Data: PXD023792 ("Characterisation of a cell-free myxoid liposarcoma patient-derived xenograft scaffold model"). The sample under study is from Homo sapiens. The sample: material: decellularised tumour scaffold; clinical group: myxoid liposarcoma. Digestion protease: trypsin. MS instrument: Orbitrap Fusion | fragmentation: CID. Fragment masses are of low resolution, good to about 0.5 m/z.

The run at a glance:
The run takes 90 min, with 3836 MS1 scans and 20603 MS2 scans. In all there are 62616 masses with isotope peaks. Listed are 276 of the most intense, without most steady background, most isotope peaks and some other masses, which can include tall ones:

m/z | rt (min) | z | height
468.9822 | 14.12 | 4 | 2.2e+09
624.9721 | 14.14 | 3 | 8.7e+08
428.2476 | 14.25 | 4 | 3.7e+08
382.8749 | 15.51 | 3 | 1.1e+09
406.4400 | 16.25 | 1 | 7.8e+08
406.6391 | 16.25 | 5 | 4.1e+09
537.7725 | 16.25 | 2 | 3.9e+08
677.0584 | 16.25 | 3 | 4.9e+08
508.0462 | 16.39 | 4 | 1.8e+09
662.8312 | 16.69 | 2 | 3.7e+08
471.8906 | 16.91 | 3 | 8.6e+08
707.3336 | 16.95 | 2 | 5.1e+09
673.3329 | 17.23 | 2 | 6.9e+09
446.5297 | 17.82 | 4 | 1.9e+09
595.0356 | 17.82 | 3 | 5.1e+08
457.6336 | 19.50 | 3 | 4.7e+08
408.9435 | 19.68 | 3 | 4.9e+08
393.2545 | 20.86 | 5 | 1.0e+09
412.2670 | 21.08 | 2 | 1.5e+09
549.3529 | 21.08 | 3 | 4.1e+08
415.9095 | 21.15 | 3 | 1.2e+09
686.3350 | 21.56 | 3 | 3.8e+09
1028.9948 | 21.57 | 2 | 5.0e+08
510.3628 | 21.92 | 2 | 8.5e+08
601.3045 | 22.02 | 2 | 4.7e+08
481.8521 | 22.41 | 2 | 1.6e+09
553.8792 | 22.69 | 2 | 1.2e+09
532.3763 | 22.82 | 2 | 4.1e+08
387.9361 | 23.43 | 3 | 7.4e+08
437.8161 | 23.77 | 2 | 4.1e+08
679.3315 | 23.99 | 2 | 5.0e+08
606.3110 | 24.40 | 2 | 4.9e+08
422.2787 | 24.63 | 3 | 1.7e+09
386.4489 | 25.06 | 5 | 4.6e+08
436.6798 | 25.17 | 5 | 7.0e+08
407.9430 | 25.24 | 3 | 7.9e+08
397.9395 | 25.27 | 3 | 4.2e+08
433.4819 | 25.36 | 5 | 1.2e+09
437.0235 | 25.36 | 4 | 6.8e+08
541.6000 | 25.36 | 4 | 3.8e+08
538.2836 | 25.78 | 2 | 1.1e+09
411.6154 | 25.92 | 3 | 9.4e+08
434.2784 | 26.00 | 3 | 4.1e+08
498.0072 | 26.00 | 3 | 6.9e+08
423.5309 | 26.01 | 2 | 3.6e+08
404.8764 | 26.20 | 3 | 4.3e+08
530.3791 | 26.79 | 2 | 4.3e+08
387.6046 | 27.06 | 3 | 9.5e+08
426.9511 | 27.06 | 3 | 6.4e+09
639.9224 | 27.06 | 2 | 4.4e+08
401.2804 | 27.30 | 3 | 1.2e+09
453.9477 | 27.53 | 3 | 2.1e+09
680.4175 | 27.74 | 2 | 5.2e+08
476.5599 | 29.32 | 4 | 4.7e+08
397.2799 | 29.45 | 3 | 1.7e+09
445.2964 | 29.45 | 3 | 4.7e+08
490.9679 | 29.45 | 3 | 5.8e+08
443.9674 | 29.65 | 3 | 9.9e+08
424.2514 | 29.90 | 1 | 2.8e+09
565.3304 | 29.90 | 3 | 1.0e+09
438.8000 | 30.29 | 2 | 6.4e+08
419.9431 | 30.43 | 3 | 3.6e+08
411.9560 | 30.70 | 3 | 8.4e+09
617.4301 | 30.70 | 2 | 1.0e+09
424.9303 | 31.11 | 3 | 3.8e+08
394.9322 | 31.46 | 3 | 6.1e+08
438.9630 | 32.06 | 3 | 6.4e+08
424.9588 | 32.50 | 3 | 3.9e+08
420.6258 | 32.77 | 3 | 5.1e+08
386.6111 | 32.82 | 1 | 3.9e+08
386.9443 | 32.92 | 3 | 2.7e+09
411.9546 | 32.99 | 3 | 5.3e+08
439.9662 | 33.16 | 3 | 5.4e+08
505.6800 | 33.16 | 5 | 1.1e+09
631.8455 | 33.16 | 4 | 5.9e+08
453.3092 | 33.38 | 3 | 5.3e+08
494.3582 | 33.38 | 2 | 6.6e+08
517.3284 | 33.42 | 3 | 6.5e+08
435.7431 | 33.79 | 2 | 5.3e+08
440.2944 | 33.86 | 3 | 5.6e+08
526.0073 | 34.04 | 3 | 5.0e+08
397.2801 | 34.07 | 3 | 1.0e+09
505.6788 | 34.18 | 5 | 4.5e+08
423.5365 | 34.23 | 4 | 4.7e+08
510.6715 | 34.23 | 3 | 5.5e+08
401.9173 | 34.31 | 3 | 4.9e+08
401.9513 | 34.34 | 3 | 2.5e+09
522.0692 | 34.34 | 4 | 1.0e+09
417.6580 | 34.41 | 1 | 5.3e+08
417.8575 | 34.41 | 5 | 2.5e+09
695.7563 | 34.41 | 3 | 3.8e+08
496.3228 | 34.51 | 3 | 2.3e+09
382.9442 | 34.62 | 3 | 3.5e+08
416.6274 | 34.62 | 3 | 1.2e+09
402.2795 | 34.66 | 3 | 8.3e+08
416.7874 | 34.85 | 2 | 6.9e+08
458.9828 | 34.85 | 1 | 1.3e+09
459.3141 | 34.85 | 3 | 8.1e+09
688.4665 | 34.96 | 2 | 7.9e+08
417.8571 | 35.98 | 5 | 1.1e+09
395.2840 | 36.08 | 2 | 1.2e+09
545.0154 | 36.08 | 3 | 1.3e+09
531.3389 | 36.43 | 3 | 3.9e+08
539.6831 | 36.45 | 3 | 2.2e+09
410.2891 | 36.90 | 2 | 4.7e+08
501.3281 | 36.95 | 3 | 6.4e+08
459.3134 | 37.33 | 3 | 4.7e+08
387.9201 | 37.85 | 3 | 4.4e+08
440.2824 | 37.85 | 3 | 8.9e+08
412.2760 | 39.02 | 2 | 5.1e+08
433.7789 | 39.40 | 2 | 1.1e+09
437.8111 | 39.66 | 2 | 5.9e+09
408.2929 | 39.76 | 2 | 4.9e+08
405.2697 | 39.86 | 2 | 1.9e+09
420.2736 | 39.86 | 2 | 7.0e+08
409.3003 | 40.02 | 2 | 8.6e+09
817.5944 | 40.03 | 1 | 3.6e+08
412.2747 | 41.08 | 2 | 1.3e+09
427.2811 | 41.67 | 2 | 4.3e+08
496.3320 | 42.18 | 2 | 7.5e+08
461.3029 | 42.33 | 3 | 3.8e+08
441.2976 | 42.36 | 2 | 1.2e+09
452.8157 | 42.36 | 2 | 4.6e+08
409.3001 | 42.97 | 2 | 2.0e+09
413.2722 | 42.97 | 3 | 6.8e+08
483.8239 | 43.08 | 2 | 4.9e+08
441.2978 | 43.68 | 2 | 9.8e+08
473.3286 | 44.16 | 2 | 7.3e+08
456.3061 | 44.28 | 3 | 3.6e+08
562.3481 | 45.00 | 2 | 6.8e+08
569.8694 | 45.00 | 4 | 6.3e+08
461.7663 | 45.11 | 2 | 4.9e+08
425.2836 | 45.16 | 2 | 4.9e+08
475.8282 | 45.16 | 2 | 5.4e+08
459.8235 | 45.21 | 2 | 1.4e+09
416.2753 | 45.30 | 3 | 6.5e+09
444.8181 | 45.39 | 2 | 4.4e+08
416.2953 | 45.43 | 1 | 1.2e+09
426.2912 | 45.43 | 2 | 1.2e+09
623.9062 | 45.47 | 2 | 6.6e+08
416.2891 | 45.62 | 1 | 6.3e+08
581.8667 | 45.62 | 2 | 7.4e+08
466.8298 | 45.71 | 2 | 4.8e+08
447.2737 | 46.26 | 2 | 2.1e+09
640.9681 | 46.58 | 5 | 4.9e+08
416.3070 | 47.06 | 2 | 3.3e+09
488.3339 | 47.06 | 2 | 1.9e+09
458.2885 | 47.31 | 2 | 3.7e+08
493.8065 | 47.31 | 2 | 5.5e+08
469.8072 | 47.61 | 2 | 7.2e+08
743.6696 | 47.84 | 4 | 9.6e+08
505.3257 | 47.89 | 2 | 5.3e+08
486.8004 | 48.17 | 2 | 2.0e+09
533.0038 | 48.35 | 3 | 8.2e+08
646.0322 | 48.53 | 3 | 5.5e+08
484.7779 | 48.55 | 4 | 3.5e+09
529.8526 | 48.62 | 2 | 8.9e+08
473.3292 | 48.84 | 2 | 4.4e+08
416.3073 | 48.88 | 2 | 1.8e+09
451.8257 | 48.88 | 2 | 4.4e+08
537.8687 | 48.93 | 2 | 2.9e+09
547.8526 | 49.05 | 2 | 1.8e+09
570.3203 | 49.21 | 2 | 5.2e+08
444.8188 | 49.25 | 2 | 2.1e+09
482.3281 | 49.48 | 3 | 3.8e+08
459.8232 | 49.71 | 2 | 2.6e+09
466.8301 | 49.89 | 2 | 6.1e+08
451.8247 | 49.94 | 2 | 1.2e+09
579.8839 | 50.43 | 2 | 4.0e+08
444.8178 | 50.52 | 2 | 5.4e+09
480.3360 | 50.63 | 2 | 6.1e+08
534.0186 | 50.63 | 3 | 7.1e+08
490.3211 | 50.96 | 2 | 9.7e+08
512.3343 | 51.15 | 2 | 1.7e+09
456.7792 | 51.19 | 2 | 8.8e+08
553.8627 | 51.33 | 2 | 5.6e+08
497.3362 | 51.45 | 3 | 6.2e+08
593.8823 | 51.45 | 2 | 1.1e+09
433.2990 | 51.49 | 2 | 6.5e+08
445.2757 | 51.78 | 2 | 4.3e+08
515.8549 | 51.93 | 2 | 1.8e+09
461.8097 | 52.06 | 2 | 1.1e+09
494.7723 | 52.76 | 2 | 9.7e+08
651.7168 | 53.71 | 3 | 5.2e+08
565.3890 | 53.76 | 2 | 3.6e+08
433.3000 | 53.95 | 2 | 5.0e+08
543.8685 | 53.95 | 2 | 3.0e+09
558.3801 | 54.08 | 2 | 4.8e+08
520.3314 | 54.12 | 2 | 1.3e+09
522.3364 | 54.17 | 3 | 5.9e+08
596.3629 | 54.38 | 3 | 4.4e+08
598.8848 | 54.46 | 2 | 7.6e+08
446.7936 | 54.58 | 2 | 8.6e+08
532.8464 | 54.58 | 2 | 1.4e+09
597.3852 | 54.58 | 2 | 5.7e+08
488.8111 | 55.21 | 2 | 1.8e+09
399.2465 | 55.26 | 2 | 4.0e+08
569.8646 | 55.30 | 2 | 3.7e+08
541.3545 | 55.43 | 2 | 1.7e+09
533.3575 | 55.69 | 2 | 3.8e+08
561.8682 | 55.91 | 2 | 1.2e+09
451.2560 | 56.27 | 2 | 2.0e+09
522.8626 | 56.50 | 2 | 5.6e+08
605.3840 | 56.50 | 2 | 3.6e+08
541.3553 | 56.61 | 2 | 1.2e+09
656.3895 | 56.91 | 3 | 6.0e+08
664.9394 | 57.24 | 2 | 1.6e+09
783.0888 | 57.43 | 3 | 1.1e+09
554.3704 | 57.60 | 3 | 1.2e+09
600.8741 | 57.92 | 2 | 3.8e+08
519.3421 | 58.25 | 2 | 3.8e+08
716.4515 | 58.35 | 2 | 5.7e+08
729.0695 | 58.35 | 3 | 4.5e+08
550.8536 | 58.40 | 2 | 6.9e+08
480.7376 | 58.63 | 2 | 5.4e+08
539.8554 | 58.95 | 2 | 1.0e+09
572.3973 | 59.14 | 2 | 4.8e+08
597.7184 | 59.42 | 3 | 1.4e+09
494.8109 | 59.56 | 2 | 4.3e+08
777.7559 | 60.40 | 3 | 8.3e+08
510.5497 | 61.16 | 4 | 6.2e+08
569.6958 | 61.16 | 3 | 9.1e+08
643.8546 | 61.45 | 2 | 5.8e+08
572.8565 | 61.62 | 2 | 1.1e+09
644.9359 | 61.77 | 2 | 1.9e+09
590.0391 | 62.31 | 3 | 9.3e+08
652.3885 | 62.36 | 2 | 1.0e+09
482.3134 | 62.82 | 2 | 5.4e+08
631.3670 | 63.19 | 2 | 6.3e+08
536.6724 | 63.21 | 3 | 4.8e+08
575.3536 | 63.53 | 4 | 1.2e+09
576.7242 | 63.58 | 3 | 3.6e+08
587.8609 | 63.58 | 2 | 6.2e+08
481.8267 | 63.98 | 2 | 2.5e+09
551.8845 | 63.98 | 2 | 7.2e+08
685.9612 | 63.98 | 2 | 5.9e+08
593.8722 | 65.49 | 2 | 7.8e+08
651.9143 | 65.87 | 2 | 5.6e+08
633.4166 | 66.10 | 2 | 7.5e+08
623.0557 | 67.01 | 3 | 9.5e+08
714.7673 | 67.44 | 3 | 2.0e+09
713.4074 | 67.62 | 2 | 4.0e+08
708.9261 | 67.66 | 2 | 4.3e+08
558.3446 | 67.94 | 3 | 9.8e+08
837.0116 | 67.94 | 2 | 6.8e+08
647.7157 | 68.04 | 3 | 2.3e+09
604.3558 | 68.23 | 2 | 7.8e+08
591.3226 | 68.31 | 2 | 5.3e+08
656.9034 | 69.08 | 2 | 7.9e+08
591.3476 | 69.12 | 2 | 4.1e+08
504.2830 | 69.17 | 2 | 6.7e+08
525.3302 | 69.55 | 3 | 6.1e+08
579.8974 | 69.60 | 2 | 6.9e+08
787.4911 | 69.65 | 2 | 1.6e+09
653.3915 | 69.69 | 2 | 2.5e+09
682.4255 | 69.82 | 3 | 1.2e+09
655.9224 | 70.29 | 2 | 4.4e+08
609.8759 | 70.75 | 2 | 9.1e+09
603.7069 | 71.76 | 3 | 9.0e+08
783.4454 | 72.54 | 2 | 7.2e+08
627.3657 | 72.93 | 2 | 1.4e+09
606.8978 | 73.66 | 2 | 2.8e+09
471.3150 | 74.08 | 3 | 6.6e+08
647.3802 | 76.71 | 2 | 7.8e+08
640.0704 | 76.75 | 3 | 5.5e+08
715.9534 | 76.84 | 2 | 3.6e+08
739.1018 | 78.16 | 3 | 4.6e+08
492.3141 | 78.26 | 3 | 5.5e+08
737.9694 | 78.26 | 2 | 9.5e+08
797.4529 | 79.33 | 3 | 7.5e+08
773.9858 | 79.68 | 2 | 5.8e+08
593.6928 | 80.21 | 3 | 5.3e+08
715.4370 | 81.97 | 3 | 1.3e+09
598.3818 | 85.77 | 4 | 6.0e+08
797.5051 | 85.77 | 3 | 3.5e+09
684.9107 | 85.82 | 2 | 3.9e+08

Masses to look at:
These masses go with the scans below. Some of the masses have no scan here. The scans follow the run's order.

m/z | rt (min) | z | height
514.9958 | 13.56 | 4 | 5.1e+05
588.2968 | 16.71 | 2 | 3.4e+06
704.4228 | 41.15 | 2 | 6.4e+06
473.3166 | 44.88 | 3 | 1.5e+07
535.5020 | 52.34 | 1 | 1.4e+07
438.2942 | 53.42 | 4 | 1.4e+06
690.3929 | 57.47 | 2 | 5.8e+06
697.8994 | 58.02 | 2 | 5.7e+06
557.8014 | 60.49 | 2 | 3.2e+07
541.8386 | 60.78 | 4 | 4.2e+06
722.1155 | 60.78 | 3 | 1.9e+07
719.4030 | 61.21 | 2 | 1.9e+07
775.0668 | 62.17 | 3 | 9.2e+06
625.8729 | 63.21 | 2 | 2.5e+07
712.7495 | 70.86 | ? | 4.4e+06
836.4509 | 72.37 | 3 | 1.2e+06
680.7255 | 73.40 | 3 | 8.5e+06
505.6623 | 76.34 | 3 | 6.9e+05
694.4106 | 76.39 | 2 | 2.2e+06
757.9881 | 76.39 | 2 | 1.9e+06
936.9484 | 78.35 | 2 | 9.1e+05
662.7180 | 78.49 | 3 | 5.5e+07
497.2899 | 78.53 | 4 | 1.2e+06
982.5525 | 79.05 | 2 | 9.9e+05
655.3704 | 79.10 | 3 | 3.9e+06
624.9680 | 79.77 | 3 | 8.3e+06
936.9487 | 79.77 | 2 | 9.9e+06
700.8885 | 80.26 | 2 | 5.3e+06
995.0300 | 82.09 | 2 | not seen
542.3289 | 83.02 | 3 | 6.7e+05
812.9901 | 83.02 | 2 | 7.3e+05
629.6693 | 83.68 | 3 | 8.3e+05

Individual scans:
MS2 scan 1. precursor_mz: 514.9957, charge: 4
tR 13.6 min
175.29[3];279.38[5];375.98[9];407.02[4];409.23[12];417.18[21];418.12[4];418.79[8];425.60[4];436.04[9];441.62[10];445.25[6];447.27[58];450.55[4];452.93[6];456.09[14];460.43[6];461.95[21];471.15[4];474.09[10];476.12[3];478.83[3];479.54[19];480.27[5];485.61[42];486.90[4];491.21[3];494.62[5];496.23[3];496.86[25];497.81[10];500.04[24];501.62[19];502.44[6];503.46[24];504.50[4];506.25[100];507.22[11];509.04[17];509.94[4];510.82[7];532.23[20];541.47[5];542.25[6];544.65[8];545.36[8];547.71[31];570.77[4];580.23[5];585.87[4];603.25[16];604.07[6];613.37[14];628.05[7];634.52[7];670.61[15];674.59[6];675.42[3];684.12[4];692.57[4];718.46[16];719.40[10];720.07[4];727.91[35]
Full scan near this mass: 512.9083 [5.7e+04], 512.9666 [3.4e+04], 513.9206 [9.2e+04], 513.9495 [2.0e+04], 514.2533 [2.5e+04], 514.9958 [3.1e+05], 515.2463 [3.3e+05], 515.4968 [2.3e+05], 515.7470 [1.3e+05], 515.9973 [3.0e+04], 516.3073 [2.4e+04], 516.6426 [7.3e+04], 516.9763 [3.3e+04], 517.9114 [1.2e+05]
Putative IDs:
#1 [TMT6plex]-SQGTDNHREEAADNQR, probability 99%
Peak labels:
409.23 y10^3
417.18 y3
418.12 y3+i
445.25 b2
447.27 y11^3
532.23 y4
544.65 y9^2
547.71 b13^3
603.25 y5
604.07 y5+i
613.37 y10^2
670.61 y11^2
718.46 b5
719.40 b5+i
727.91 y12^2 or b11^2

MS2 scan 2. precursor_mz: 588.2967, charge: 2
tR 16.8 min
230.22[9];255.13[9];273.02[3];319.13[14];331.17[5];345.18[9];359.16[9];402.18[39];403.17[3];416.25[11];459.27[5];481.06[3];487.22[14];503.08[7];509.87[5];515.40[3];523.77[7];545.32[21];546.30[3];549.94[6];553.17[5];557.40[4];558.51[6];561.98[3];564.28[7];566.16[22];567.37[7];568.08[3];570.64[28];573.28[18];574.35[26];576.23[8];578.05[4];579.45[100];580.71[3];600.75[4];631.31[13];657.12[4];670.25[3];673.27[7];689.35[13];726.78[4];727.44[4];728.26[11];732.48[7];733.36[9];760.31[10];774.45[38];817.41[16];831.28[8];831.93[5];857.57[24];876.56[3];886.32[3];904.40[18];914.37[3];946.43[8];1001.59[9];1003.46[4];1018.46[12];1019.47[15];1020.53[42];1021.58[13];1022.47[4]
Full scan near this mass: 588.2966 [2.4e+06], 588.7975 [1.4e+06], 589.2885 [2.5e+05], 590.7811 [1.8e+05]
Putative IDs:
#1 [TMT6plex]-DAEQSGSPR, probability 99%
Peak labels:
255.13 y2-NH3
345.18 b1
359.16 y3
416.25 b2 or y4
545.32 b3
546.30 b3+i
579.45 precursor-H2O^2
631.31 y6
673.27 b4
760.31 y7 or b5
817.41 b6
904.40 b7
1001.59 b8

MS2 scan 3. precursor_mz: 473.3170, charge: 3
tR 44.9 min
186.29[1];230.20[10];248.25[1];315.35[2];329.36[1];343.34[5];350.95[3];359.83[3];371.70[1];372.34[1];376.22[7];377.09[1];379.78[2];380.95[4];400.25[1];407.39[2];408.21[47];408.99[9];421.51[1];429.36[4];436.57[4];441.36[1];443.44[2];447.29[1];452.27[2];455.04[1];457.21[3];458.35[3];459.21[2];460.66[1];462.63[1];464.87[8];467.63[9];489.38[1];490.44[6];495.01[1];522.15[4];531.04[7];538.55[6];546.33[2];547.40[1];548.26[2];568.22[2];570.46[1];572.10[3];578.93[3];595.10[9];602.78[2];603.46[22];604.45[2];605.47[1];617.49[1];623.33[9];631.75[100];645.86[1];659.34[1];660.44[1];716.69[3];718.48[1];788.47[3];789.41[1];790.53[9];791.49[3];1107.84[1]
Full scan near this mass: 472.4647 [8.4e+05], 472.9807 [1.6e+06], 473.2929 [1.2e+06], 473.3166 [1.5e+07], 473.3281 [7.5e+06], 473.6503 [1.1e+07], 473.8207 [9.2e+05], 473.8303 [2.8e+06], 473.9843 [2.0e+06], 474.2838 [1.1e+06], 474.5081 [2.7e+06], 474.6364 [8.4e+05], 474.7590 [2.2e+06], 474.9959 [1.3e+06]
Putative IDs:
#1 [TMT6plex]-VK[TMT6plex]EGGLK[TMT6plex], probability 98%
Peak labels:
376.22 y1
377.09 y1+i
408.21 b3^2
467.63 precursor-H2O^3
522.15 b6^2
546.33 y3
603.46 y4
604.45 y4+i

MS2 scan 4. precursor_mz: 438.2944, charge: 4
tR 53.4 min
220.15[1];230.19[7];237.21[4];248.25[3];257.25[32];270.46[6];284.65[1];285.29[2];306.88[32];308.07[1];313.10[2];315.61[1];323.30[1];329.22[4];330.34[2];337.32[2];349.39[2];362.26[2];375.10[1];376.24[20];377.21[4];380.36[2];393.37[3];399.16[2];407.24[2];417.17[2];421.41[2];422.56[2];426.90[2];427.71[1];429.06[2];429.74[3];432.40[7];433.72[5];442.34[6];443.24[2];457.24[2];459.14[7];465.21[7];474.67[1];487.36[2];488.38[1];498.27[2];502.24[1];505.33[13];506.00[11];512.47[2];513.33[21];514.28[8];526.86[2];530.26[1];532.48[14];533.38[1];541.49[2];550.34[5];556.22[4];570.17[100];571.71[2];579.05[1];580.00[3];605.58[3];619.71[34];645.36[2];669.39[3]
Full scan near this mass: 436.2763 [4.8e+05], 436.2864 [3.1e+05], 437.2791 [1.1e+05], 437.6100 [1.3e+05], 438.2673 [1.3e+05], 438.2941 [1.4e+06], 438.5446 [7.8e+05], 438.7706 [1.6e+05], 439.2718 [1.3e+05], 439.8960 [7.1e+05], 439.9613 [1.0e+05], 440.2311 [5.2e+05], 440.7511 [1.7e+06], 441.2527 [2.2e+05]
Putative IDs:
#1 [TMT6plex]-VIPLK[TMT6plex]EVHK[TMT6plex], probability 99%
Peak labels:
257.25 y2^2
306.88 y3^2
329.22 b1
376.24 y1
377.21 y1+i
442.34 b2
443.24 b2+i
505.33 b5^2
513.33 y2
514.28 y2+i
570.17 b6^2
619.71 b7^2

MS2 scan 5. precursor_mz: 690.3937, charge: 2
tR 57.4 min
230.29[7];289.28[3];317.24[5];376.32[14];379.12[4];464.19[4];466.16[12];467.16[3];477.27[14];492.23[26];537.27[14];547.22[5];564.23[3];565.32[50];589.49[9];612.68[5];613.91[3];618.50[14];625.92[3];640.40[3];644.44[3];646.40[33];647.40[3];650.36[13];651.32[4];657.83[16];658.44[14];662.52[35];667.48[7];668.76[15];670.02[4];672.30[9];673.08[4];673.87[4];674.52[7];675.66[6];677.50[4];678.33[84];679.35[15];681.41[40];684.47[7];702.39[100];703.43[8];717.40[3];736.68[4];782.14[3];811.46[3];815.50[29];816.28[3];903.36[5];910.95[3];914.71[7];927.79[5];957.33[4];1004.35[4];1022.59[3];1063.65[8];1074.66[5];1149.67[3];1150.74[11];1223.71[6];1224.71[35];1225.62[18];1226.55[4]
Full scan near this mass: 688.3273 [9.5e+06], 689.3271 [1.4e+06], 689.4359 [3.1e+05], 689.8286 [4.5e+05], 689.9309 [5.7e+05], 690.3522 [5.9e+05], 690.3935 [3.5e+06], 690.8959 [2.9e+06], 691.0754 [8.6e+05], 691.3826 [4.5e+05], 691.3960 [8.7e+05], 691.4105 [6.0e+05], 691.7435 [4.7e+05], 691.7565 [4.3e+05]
Putative IDs:
#1 [TMT6plex]-SC[Methylthio]VLPQTK[TMT6plex], probability 99%
Peak labels:
289.28 a1
317.24 b1
376.32 y1
466.16 b2
467.16 b2+i
477.27 y2
537.27 a3
547.22 b3-H2O
565.32 b3
650.36 a4
678.33 b4
679.35 b4+i
681.41 precursor-H2O^2
684.47 y4-H2O
702.39 y4
703.43 y4+i
815.50 y5
903.36 b6
914.71 y6
1004.35 b7
1063.65 y7

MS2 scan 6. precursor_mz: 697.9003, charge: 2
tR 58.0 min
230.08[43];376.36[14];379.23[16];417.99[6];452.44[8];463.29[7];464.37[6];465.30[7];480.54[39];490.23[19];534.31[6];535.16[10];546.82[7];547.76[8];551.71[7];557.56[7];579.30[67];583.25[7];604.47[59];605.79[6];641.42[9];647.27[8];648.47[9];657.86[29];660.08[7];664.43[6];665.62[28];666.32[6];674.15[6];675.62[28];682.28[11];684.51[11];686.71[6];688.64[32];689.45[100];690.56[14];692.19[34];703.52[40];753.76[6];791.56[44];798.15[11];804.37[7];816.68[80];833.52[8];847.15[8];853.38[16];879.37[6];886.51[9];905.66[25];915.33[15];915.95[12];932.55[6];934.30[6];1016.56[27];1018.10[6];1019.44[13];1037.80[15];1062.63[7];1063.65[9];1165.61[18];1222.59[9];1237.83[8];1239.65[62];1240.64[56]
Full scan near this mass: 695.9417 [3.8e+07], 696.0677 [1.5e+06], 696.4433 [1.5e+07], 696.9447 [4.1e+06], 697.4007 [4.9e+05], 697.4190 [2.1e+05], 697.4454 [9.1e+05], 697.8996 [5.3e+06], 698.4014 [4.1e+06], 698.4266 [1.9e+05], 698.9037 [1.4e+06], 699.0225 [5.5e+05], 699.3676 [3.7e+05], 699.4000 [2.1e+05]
Putative IDs:
#1 [TMT6plex]-C[Methylthio]TVIVNNK[TMT6plex], probability 99%
Peak labels:
376.36 y1
379.23 b1
452.44 a2
463.29 b2-NH3
480.54 b2
490.23 y2
579.30 b3
604.47 y3
664.43 a4
688.64 precursor-H2O^2
703.52 y4
791.56 b5
816.68 y5
905.66 b6
1016.56 y7
1019.44 b7

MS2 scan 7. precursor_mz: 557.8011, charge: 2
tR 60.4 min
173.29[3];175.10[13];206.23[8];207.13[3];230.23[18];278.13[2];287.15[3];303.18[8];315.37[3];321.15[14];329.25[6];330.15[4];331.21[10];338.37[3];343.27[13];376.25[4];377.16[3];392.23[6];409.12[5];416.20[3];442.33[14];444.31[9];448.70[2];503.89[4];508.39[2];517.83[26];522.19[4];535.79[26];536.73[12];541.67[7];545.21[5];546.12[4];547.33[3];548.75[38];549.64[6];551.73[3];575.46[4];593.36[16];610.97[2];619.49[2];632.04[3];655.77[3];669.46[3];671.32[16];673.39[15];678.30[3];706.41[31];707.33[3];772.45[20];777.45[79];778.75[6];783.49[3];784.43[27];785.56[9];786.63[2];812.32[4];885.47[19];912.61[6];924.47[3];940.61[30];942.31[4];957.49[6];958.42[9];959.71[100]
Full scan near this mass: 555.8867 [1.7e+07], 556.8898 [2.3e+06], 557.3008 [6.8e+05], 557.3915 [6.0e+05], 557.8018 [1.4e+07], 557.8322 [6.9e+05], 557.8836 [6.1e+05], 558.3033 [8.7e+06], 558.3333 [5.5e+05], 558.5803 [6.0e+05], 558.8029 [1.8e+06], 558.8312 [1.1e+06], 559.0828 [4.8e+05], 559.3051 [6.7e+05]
Putative IDs:
#1 [TMT6plex]-TIC[Methylthio]IAYR, probability 85%
#2 [TMT6plex]-TLC[Methylthio]LAYR, probability 5%
#3 [TMT6plex]-TLC[Methylthio]IAYR, probability 5%
Peak labels under the best match:
175.10 y1
303.18 a1
321.15 y2-NH3
331.21 b1
392.23 y3-NH3
409.12 y3
444.31 b2
548.75 precursor-H2O^2
575.46 b3-H2O
593.36 b3
671.32 y5
706.41 b4
707.33 b4+i
777.45 b5
784.43 y6
785.56 y6+i
940.61 b6

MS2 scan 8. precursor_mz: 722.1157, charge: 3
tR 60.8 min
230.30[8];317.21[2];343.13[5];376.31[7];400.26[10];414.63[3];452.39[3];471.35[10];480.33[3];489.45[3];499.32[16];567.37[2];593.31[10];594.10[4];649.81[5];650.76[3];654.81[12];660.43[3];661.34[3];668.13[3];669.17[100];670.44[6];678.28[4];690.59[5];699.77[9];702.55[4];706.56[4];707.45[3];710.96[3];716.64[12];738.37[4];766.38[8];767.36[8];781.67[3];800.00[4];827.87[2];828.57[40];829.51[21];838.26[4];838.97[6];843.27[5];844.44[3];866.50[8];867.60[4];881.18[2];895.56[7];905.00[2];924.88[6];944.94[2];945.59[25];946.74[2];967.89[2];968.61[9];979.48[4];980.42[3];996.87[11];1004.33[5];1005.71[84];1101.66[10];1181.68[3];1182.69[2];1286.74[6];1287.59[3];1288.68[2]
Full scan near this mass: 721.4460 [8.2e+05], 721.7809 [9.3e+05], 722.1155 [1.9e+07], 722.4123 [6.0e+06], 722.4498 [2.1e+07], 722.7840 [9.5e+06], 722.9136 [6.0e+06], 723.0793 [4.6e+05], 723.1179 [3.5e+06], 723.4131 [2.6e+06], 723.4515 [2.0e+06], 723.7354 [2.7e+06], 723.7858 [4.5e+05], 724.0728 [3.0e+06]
Putative IDs:
#1 [TMT6plex]-SYSSIVLK[TMT6plex]PQNIK[TMT6plex], probability 99%
Peak labels:
317.21 b1
376.31 y1
452.39 a2
471.35 y2-H2O
480.33 b2
489.45 y2
567.37 b3
593.31 y6^2
669.17 b8^2
699.77 y8^2
781.67 b10^2
828.57 y5
829.51 y5+i
843.27 y11^2
866.50 b6
867.60 b6+i

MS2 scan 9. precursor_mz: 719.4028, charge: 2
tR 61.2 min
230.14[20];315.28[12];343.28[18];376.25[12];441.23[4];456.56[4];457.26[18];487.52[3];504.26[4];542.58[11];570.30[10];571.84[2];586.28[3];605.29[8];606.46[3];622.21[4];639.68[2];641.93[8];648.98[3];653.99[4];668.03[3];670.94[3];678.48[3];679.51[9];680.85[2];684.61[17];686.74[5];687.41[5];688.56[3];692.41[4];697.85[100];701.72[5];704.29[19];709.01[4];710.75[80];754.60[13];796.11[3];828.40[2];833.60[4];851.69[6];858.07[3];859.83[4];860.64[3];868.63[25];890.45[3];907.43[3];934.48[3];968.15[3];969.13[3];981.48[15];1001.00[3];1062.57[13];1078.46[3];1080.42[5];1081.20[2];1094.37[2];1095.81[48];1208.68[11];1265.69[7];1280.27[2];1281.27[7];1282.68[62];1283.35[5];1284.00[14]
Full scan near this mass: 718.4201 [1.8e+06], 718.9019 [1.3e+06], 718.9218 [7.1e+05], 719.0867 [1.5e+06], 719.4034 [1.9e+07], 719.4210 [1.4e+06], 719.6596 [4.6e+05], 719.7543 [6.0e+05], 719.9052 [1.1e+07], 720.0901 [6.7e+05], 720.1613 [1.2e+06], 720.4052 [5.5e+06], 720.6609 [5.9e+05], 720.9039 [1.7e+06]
Putative IDs:
#1 [TMT6plex]-INLNC[Methylthio]TQK[TMT6plex], probability 99%
Peak labels:
315.28 a1
343.28 b1
376.25 y1
457.26 b2
504.26 y2
542.58 a3
570.30 b3
605.29 y3
606.46 y3+i
684.61 b4
710.75 precursor-H2O^2
754.60 y4
833.60 b5
868.63 y5
934.48 b6
981.48 y6
1062.57 b7
1078.46 y7-NH3
1095.81 y7

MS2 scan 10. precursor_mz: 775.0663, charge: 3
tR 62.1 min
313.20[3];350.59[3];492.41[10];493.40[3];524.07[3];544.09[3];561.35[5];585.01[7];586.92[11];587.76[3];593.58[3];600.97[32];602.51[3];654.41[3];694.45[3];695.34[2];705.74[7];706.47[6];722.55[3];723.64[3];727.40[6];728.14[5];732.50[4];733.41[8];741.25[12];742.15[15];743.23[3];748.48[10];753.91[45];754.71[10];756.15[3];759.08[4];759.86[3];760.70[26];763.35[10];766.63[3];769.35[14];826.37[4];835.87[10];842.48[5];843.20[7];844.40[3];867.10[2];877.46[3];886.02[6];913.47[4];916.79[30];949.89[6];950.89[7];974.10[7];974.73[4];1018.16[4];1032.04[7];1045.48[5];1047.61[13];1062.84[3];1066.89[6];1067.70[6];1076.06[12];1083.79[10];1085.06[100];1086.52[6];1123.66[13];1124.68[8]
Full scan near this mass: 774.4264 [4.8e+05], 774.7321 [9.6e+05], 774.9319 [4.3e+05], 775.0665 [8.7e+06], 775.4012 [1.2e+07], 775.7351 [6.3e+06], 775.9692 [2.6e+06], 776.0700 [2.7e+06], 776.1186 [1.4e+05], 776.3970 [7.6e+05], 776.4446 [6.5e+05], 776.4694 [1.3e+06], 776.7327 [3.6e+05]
Putative IDs:
#1 [TMT6plex]-FDTTC[Methylthio]K[TMT6plex]PLASTTQYSR, probability 99%
Peak labels:
492.41 b2
493.40 b2+i
600.97 b6^2
654.41 y5
694.45 b4
741.25 y11^2
769.35 precursor-H2O^3
835.87 b11^2
842.48 y7
886.02 b12^2
913.47 y8
916.79 y14^2
974.10 y15^2
1123.66 y10
1124.68 y10+i

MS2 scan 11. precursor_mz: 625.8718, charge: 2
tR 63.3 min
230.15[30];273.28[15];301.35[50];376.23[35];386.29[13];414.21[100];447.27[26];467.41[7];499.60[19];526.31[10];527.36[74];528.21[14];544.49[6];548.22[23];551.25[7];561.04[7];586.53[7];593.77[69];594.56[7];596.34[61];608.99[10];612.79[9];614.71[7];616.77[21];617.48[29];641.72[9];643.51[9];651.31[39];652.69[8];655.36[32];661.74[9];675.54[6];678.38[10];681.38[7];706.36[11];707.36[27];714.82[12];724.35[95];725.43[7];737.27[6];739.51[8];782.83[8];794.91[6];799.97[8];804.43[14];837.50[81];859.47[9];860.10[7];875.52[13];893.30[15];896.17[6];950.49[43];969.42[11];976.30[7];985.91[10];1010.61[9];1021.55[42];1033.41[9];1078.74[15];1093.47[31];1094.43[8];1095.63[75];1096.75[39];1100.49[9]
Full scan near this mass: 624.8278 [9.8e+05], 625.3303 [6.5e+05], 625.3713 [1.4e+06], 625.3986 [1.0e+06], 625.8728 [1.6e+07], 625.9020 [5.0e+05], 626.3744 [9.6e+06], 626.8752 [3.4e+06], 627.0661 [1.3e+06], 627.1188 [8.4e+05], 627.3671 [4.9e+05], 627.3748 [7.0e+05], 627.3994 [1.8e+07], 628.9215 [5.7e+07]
Putative IDs:
#1 [TMT6plex]-ALIQC[Methylthio]AK[TMT6plex], probability 99%
Peak labels:
273.28 a1
301.35 b1
376.23 y1
386.29 a2
414.21 b2
447.27 y2
527.36 b3
528.21 b3+i
596.34 y3
616.77 precursor-H2O^2
655.36 b4
706.36 y4-H2O
707.36 y4-NH3
724.35 y4
725.43 y4+i
804.43 b5
837.50 y5
875.52 b6
950.49 y6

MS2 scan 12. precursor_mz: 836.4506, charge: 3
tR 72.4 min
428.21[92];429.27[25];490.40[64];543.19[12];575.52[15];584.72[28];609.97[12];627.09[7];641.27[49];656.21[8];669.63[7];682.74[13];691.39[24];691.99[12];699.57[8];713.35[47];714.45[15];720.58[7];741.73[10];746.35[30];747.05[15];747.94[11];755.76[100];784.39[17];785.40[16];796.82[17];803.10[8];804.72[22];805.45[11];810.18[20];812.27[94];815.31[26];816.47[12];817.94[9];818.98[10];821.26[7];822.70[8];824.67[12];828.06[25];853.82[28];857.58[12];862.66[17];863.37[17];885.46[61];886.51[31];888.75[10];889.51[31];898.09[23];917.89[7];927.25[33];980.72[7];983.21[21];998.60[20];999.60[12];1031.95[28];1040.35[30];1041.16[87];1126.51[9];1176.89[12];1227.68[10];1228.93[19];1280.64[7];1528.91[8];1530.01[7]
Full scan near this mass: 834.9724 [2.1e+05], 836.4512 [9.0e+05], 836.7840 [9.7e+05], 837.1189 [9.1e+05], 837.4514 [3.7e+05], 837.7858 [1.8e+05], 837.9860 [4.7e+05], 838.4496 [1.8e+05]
Putative IDs:
#1 [TMT6plex]-K[TMT6plex]AC[Methylthio]GDSTLTQITAGLDPVGR, probability 99%
Peak labels:
428.21 y4
429.27 y4+i
490.40 b5^2
543.19 y5
641.27 b8^2 or b2-NH3
656.21 y6
691.39 b9^2
713.35 y7
714.45 y7+i
746.35 b10-H2O^2
755.76 b10^2
784.39 y8
803.10 b11-H2O^2
812.27 b11^2
822.70 y16^2
862.66 b12^2
885.46 y9
886.51 y9+i
898.09 b13^2
983.21 b15^2
998.60 y10
999.60 y10+i
1040.35 b16^2
1126.51 y11
1227.68 y12
1280.64 b8
1528.91 y15
1530.01 y15+i

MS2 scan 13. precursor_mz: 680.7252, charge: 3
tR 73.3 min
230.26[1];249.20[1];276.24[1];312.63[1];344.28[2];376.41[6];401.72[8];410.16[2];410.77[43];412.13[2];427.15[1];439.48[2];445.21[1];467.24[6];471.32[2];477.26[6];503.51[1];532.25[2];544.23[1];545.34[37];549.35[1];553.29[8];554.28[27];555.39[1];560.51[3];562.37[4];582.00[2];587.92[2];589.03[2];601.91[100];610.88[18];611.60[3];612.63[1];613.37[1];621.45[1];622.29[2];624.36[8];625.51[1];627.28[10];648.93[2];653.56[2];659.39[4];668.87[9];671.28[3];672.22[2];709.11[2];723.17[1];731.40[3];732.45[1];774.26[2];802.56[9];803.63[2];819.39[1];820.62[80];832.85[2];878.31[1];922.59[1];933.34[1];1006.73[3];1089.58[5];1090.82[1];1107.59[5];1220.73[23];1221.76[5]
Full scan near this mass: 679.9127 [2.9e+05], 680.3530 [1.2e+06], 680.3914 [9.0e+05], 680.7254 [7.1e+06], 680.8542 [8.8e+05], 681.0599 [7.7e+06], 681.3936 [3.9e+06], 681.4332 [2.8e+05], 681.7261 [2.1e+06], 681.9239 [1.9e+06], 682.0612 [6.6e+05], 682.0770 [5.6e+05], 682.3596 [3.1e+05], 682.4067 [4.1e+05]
Putative IDs:
#1 [TMT6plex]-LQPYFQTLPVM[Oxidation]TK[TMT6plex], probability 99%
Peak labels:
376.41 y1
410.77 y5^2
467.24 y6^2
471.32 b2
477.26 y2
545.34 b7-H2O^2
554.28 b7^2
601.91 b8-H2O^2
610.88 b8^2
624.36 y3
625.51 y3+i
659.39 b9^2
709.11 b10^2
731.40 b4
732.45 b4+i
802.56 y5-H2O
803.63 y5-H2O+i
820.62 y5
1006.73 b6
1089.58 b7-H2O
1107.59 b7
1220.73 b8
1221.76 b8+i

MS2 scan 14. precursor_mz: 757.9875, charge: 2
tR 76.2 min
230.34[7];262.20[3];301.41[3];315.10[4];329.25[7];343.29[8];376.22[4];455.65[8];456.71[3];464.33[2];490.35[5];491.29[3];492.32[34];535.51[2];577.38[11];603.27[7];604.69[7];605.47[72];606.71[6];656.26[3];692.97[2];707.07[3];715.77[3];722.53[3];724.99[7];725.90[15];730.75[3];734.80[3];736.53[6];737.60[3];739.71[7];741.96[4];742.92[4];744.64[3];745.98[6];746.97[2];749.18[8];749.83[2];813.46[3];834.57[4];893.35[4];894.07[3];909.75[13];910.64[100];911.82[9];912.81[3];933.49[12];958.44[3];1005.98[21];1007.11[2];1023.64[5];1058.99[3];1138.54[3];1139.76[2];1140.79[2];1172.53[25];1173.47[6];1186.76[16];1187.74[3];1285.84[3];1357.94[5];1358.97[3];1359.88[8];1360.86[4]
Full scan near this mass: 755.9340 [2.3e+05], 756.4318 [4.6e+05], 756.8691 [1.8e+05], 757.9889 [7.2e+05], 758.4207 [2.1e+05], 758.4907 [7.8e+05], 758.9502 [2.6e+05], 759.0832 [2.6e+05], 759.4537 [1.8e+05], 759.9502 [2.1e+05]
Putative IDs:
#1 [TMT6plex]-VYIPPIINK[TMT6plex], probability 99%
Peak labels:
329.25 b1
376.22 y1
455.65 y6^2
464.33 a2
490.35 y2
492.32 b2
577.38 a3
605.47 b3
749.18 precursor-H2O^2
910.64 y6
911.82 y6+i
1023.64 y7
1139.76 b8
1186.76 y8
1187.74 y8+i

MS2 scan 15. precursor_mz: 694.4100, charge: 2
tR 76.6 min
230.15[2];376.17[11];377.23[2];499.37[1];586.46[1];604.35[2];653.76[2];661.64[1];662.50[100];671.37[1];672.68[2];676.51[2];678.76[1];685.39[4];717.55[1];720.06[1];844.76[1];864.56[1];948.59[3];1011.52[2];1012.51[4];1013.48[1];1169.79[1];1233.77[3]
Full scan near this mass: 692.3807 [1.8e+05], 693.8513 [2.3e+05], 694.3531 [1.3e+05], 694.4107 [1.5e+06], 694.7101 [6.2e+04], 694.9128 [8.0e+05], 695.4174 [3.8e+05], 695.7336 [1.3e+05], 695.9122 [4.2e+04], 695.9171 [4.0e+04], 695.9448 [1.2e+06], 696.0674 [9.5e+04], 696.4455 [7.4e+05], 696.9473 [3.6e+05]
Putative IDs:
#1 [TMT6plex]-M[Oxidation]FFLIDK[TMT6plex], probability 90%
Peak labels:
376.17 y1
604.35 y3
671.37 b3
685.39 precursor-H2O^2
1012.51 b6
1013.48 b6+i

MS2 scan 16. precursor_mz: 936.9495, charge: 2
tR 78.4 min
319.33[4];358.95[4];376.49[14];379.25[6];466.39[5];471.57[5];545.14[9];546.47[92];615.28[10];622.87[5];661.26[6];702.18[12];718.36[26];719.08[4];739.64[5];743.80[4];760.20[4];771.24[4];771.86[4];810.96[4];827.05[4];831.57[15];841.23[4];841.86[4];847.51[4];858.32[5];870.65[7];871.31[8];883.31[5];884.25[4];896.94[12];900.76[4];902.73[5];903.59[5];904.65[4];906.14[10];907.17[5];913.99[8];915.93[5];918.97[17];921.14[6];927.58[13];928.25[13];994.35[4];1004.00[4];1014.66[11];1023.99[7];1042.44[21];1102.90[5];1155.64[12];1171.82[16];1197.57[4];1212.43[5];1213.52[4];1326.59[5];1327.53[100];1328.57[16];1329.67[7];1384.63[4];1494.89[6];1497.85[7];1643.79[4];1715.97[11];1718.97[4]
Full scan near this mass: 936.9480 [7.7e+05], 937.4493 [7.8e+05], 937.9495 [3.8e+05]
Putative IDs:
#1 [TMT6plex]-C[Methylthio]SC[Methylthio]SPGWIGDGIK[TMT6plex], probability 99%
Peak labels:
376.49 y1
379.25 b1
466.39 b2
471.57 y2-H2O
546.47 y3
615.28 b3
702.18 b4
718.36 y5
771.24 a5
831.57 y6
928.25 precursor-H2O^2
1042.44 b7
1155.64 b8
1171.82 y9
1212.43 b9
1213.52 b9+i
1327.53 b10
1328.57 b10+i
1384.63 b11
1494.89 y12
1497.85 b12

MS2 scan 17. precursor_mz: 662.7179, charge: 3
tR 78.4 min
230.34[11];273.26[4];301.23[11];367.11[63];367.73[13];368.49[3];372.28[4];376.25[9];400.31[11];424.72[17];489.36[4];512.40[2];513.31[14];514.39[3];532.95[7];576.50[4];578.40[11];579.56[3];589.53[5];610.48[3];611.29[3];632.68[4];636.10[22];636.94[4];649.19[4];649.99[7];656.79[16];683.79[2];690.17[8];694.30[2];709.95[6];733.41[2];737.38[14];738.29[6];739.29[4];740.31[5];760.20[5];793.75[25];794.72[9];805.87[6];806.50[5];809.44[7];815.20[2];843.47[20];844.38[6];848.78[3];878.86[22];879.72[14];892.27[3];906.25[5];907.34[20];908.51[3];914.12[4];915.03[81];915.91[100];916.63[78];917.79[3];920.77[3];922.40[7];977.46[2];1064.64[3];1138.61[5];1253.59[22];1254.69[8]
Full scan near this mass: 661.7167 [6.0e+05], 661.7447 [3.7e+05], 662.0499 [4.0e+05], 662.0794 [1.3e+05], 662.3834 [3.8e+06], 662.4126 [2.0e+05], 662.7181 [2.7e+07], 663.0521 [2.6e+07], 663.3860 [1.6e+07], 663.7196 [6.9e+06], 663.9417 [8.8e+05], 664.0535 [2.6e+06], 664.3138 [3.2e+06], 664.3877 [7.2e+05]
Putative IDs:
#1 [TMT6plex]-AVLFC[Methylthio]LSEDK[TMT6plex]K[TMT6plex], probability 99%
Peak labels:
273.26 a1
301.23 b1
367.11 y2^2
372.28 a2
376.25 y1
400.31 b2
424.72 y3^2
489.36 y4^2
513.31 b3
514.39 b3+i
532.95 y5^2
589.53 y6^2
656.79 precursor-H2O^3
737.38 y8^2
793.75 y9^2
805.87 b10^2
809.44 b5
843.47 y10^2
922.40 b6
1064.64 y5
1138.61 b8
1253.59 b9
1254.69 b9+i

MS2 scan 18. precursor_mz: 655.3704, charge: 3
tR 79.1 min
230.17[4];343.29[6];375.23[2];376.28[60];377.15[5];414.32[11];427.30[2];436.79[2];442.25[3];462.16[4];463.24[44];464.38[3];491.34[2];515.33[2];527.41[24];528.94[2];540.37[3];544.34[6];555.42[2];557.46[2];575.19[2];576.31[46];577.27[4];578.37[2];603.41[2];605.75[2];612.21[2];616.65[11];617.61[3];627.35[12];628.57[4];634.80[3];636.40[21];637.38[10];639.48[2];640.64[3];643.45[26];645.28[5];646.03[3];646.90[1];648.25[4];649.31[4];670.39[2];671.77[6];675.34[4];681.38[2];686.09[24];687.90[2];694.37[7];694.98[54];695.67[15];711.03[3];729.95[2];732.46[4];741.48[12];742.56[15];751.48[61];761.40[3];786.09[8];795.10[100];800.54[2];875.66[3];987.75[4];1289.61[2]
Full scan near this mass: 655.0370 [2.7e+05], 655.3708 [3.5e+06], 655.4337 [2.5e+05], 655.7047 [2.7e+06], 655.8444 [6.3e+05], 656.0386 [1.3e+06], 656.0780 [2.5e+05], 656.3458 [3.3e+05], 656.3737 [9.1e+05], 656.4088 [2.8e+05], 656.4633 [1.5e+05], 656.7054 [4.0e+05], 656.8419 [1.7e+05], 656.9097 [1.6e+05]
Putative IDs:
#1 [TMT6plex]-VLLDAPC[Methylthio]SGTGVISK[TMT6plex], probability 99%
Peak labels:
376.28 y1
377.15 y1+i
414.32 a2
442.25 b2
463.24 y2
464.38 y2+i
527.41 a3
528.94 b8-H2O^2
576.31 y3
577.27 y3+i
603.41 y10-H2O^2
616.65 b10^2
636.40 b11-H2O^2
645.28 b11^2
670.39 b4
675.34 y4
686.09 b12-H2O^2
694.98 b12^2
732.46 y5
741.48 b5
742.56 b13-H2O^2
751.48 b13^2
786.09 b14-H2O^2
795.10 b14^2
1289.61 b11

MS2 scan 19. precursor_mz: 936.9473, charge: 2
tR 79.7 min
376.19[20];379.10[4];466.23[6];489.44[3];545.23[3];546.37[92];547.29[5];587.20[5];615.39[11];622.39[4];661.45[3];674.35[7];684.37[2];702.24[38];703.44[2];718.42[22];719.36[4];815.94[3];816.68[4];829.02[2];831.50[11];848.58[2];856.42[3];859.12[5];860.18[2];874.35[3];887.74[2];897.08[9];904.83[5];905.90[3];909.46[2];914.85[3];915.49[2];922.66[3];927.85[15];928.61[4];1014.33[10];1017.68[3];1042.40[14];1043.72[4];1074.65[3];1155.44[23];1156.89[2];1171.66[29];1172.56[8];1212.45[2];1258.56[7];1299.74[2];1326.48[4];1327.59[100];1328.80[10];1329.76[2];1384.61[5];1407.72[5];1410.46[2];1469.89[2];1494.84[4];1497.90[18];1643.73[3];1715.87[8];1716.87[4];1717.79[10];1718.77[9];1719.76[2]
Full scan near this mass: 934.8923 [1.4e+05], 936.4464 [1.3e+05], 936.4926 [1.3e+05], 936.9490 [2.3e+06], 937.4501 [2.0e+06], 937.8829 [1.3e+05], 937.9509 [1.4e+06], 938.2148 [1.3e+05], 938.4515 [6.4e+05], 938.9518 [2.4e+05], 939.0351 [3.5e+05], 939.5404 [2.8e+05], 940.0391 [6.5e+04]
Same precursor as scan 16. Recurring here: scan 16's b10, b11, y1, y3, y5, y6, y9 and y12.
Putative IDs:
#1 [TMT6plex]-C[Methylthio]SC[Methylthio]SPGWIGDGIK[TMT6plex], probability 99%
Peak labels:
376.19 y1
379.10 b1
466.23 b2
489.44 y2
546.37 y3
547.29 y3+i
587.20 a3
615.39 b3
661.45 y4
674.35 a4
702.24 b4
703.44 b4+i
718.42 y5
719.36 y5+i
831.50 y6
856.42 b6
927.85 precursor-H2O^2
1014.33 a7
1017.68 y7
1042.40 b7
1074.65 y8
1155.44 b8
1171.66 y9
1172.56 y9+i
1212.45 b9
1258.56 y10
1327.59 b10
1384.61 b11
1407.72 y11
1494.84 y12

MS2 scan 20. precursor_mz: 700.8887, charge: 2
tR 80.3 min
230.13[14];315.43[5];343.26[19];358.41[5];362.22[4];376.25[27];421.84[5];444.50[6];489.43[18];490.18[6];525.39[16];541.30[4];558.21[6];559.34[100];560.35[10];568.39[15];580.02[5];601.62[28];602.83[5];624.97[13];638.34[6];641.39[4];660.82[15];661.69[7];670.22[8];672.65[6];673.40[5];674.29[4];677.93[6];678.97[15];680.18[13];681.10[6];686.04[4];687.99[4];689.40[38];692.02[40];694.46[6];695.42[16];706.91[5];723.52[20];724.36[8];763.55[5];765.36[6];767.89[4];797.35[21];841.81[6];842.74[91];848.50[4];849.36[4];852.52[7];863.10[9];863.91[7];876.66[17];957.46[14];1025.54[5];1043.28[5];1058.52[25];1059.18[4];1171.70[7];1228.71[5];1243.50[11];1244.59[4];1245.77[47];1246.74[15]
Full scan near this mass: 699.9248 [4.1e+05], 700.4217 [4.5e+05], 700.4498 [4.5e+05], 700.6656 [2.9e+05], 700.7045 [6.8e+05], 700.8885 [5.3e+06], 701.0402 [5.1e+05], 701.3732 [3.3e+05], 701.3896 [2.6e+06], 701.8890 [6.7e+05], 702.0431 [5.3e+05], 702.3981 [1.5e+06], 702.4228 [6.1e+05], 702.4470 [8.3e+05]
Putative IDs:
#1 [TMT6plex]-LTDFGLC[Methylthio]K[TMT6plex], probability 85%
#2 [TMT6plex]-ITDFGLC[Methylthio]K[TMT6plex], probability 15%
Peak labels under the best match:
343.26 b1
376.25 y1
421.84 y5^2
525.39 y2
541.30 b3-H2O
559.34 b3
560.35 b3+i
638.34 y3
692.02 precursor-H2O^2
695.42 y4
763.55 b5
848.50 a6
876.66 b6
957.46 y6
1025.54 b7
1058.52 y7

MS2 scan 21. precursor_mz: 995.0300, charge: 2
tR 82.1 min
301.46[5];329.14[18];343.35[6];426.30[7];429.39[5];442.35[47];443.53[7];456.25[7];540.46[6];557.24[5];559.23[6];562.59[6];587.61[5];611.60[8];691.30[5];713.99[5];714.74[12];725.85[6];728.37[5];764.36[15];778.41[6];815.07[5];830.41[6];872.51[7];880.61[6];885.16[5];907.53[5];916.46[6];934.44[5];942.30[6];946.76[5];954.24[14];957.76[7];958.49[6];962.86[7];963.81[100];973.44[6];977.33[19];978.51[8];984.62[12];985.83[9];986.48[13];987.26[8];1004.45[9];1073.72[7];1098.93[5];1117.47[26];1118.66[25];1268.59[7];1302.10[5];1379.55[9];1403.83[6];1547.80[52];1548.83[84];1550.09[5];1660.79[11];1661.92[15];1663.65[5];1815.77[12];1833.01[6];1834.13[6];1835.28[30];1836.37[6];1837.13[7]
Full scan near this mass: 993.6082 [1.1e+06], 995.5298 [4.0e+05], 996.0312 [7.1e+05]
Putative IDs:
#1 [TMT6plex]-VIPAC[Methylthio]LPSPNYVVADR, probability 90%
Peak labels:
329.14 b1
442.35 b2
443.53 b2+i
725.85 y13^2
872.51 b6
916.46 y8-NH3
1117.47 y10
1379.55 y12
1547.80 y14
1660.79 y15

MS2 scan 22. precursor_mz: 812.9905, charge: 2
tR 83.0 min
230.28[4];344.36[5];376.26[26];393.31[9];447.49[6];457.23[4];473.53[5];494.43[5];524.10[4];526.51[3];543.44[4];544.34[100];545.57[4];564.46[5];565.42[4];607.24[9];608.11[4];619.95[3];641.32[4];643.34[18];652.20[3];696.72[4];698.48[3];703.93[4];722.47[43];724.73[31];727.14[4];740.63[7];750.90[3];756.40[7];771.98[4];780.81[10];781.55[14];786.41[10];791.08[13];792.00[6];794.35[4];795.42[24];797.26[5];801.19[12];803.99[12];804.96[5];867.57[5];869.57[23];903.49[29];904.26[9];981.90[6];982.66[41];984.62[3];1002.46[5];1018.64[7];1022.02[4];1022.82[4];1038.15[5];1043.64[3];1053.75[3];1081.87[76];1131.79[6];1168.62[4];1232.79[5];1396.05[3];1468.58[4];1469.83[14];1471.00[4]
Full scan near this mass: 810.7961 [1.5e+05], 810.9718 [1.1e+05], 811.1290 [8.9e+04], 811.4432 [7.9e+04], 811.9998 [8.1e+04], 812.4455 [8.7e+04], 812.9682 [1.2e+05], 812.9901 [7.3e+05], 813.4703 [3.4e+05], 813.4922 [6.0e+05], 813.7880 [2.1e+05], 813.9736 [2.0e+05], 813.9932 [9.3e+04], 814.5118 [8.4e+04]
Putative IDs:
#1 [TMT6plex]-YTLDFLVPAK[TMT6plex], probability 99%
Peak labels:
376.26 y1
393.31 b1
447.49 y2
494.43 b2
526.51 y3-H2O
544.34 y3
607.24 b3
608.11 b3+i
643.34 y4
722.47 b4
756.40 y5
803.99 precursor-H2O^2
869.57 b5
903.49 y6
982.66 b6
1018.64 y7
1081.87 b7
1131.79 y8
1232.79 y9

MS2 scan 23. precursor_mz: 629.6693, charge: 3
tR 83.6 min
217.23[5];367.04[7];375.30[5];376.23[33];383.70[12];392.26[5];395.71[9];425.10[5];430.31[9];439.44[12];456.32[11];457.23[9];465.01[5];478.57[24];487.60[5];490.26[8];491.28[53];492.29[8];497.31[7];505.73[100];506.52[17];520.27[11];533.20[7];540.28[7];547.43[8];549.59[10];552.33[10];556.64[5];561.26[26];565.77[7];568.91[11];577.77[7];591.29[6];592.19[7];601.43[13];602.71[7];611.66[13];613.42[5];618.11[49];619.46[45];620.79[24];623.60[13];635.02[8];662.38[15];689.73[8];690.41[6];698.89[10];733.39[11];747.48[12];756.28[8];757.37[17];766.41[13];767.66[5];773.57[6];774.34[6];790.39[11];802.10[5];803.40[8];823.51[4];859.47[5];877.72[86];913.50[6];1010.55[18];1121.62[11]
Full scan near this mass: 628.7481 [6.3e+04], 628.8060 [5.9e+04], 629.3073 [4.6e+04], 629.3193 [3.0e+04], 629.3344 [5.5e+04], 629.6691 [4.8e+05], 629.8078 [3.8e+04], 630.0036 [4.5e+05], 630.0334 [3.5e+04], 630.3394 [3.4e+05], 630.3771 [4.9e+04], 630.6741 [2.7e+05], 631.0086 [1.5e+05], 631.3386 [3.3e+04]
Putative IDs:
#1 [TMT6plex]-C[Methylthio]VLAAGSPFFQDK[TMT6plex], probability 99%
Peak labels:
376.23 y1
383.70 y4^2
395.71 b6^2
430.31 b7-H2O^2
439.44 b7^2
491.28 y2
492.29 y2+i
505.73 y6^2
540.28 y7-H2O^2
549.59 y7^2
552.33 b9-H2O^2
561.26 b9^2
568.91 y8-H2O^2
577.77 y8^2
591.29 b3
601.43 y3-H2O
613.42 y9^2
619.46 y3
635.02 b10^2
662.38 b4
698.89 b11^2
733.39 b5
747.48 b12-H2O^2
756.28 b12^2
766.41 y4
790.39 b6
859.47 b7-H2O
913.50 y5
1010.55 y6
1121.62 b9

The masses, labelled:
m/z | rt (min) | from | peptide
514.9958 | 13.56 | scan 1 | [TMT6plex]-SQGTDNHREEAADNQR
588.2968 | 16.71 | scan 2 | [TMT6plex]-DAEQSGSPR
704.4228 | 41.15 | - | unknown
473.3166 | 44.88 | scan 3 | [TMT6plex]-VK[TMT6plex]EGGLK[TMT6plex]
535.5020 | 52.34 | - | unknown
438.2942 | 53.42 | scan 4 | [TMT6plex]-VIPLK[TMT6plex]EVHK[TMT6plex]
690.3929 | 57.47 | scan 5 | [TMT6plex]-SC[Methylthio]VLPQTK[TMT6plex]
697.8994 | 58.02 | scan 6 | [TMT6plex]-C[Methylthio]TVIVNNK[TMT6plex]
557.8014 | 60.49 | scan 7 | [TMT6plex]-TIC[Methylthio]IAYR
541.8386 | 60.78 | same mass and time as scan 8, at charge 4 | [TMT6plex]-SYSSIVLK[TMT6plex]PQNIK[TMT6plex]
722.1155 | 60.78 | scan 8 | [TMT6plex]-SYSSIVLK[TMT6plex]PQNIK[TMT6plex]
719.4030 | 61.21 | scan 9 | [TMT6plex]-INLNC[Methylthio]TQK[TMT6plex]
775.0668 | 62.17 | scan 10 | [TMT6plex]-FDTTC[Methylthio]K[TMT6plex]PLASTTQYSR
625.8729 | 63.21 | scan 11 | [TMT6plex]-ALIQC[Methylthio]AK[TMT6plex]
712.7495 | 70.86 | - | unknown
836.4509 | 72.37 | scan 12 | [TMT6plex]-K[TMT6plex]AC[Methylthio]GDSTLTQITAGLDPVGR
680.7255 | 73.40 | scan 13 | [TMT6plex]-LQPYFQTLPVM[Oxidation]TK[TMT6plex]
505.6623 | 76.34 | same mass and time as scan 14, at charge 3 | [TMT6plex]-VYIPPIINK[TMT6plex]
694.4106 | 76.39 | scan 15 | [TMT6plex]-M[Oxidation]FFLIDK[TMT6plex]
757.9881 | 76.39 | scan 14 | [TMT6plex]-VYIPPIINK[TMT6plex]
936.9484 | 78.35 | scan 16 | [TMT6plex]-C[Methylthio]SC[Methylthio]SPGWIGDGIK[TMT6plex]
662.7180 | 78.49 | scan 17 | [TMT6plex]-AVLFC[Methylthio]LSEDK[TMT6plex]K[TMT6plex]
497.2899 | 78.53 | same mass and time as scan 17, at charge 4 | [TMT6plex]-AVLFC[Methylthio]LSEDK[TMT6plex]K[TMT6plex]
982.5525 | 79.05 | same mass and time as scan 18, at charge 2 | [TMT6plex]-VLLDAPC[Methylthio]SGTGVISK[TMT6plex]
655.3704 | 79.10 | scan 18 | [TMT6plex]-VLLDAPC[Methylthio]SGTGVISK[TMT6plex]
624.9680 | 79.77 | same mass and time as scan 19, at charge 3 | [TMT6plex]-C[Methylthio]SC[Methylthio]SPGWIGDGIK[TMT6plex]
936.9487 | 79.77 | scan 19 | [TMT6plex]-C[Methylthio]SC[Methylthio]SPGWIGDGIK[TMT6plex]
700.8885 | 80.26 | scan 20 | [TMT6plex]-LTDFGLC[Methylthio]K[TMT6plex]
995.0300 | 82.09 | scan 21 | [TMT6plex]-VIPAC[Methylthio]LPSPNYVVADR
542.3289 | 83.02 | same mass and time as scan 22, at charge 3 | [TMT6plex]-YTLDFLVPAK[TMT6plex]
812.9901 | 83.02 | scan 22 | [TMT6plex]-YTLDFLVPAK[TMT6plex]
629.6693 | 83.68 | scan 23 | [TMT6plex]-C[Methylthio]VLAAGSPFFQDK[TMT6plex]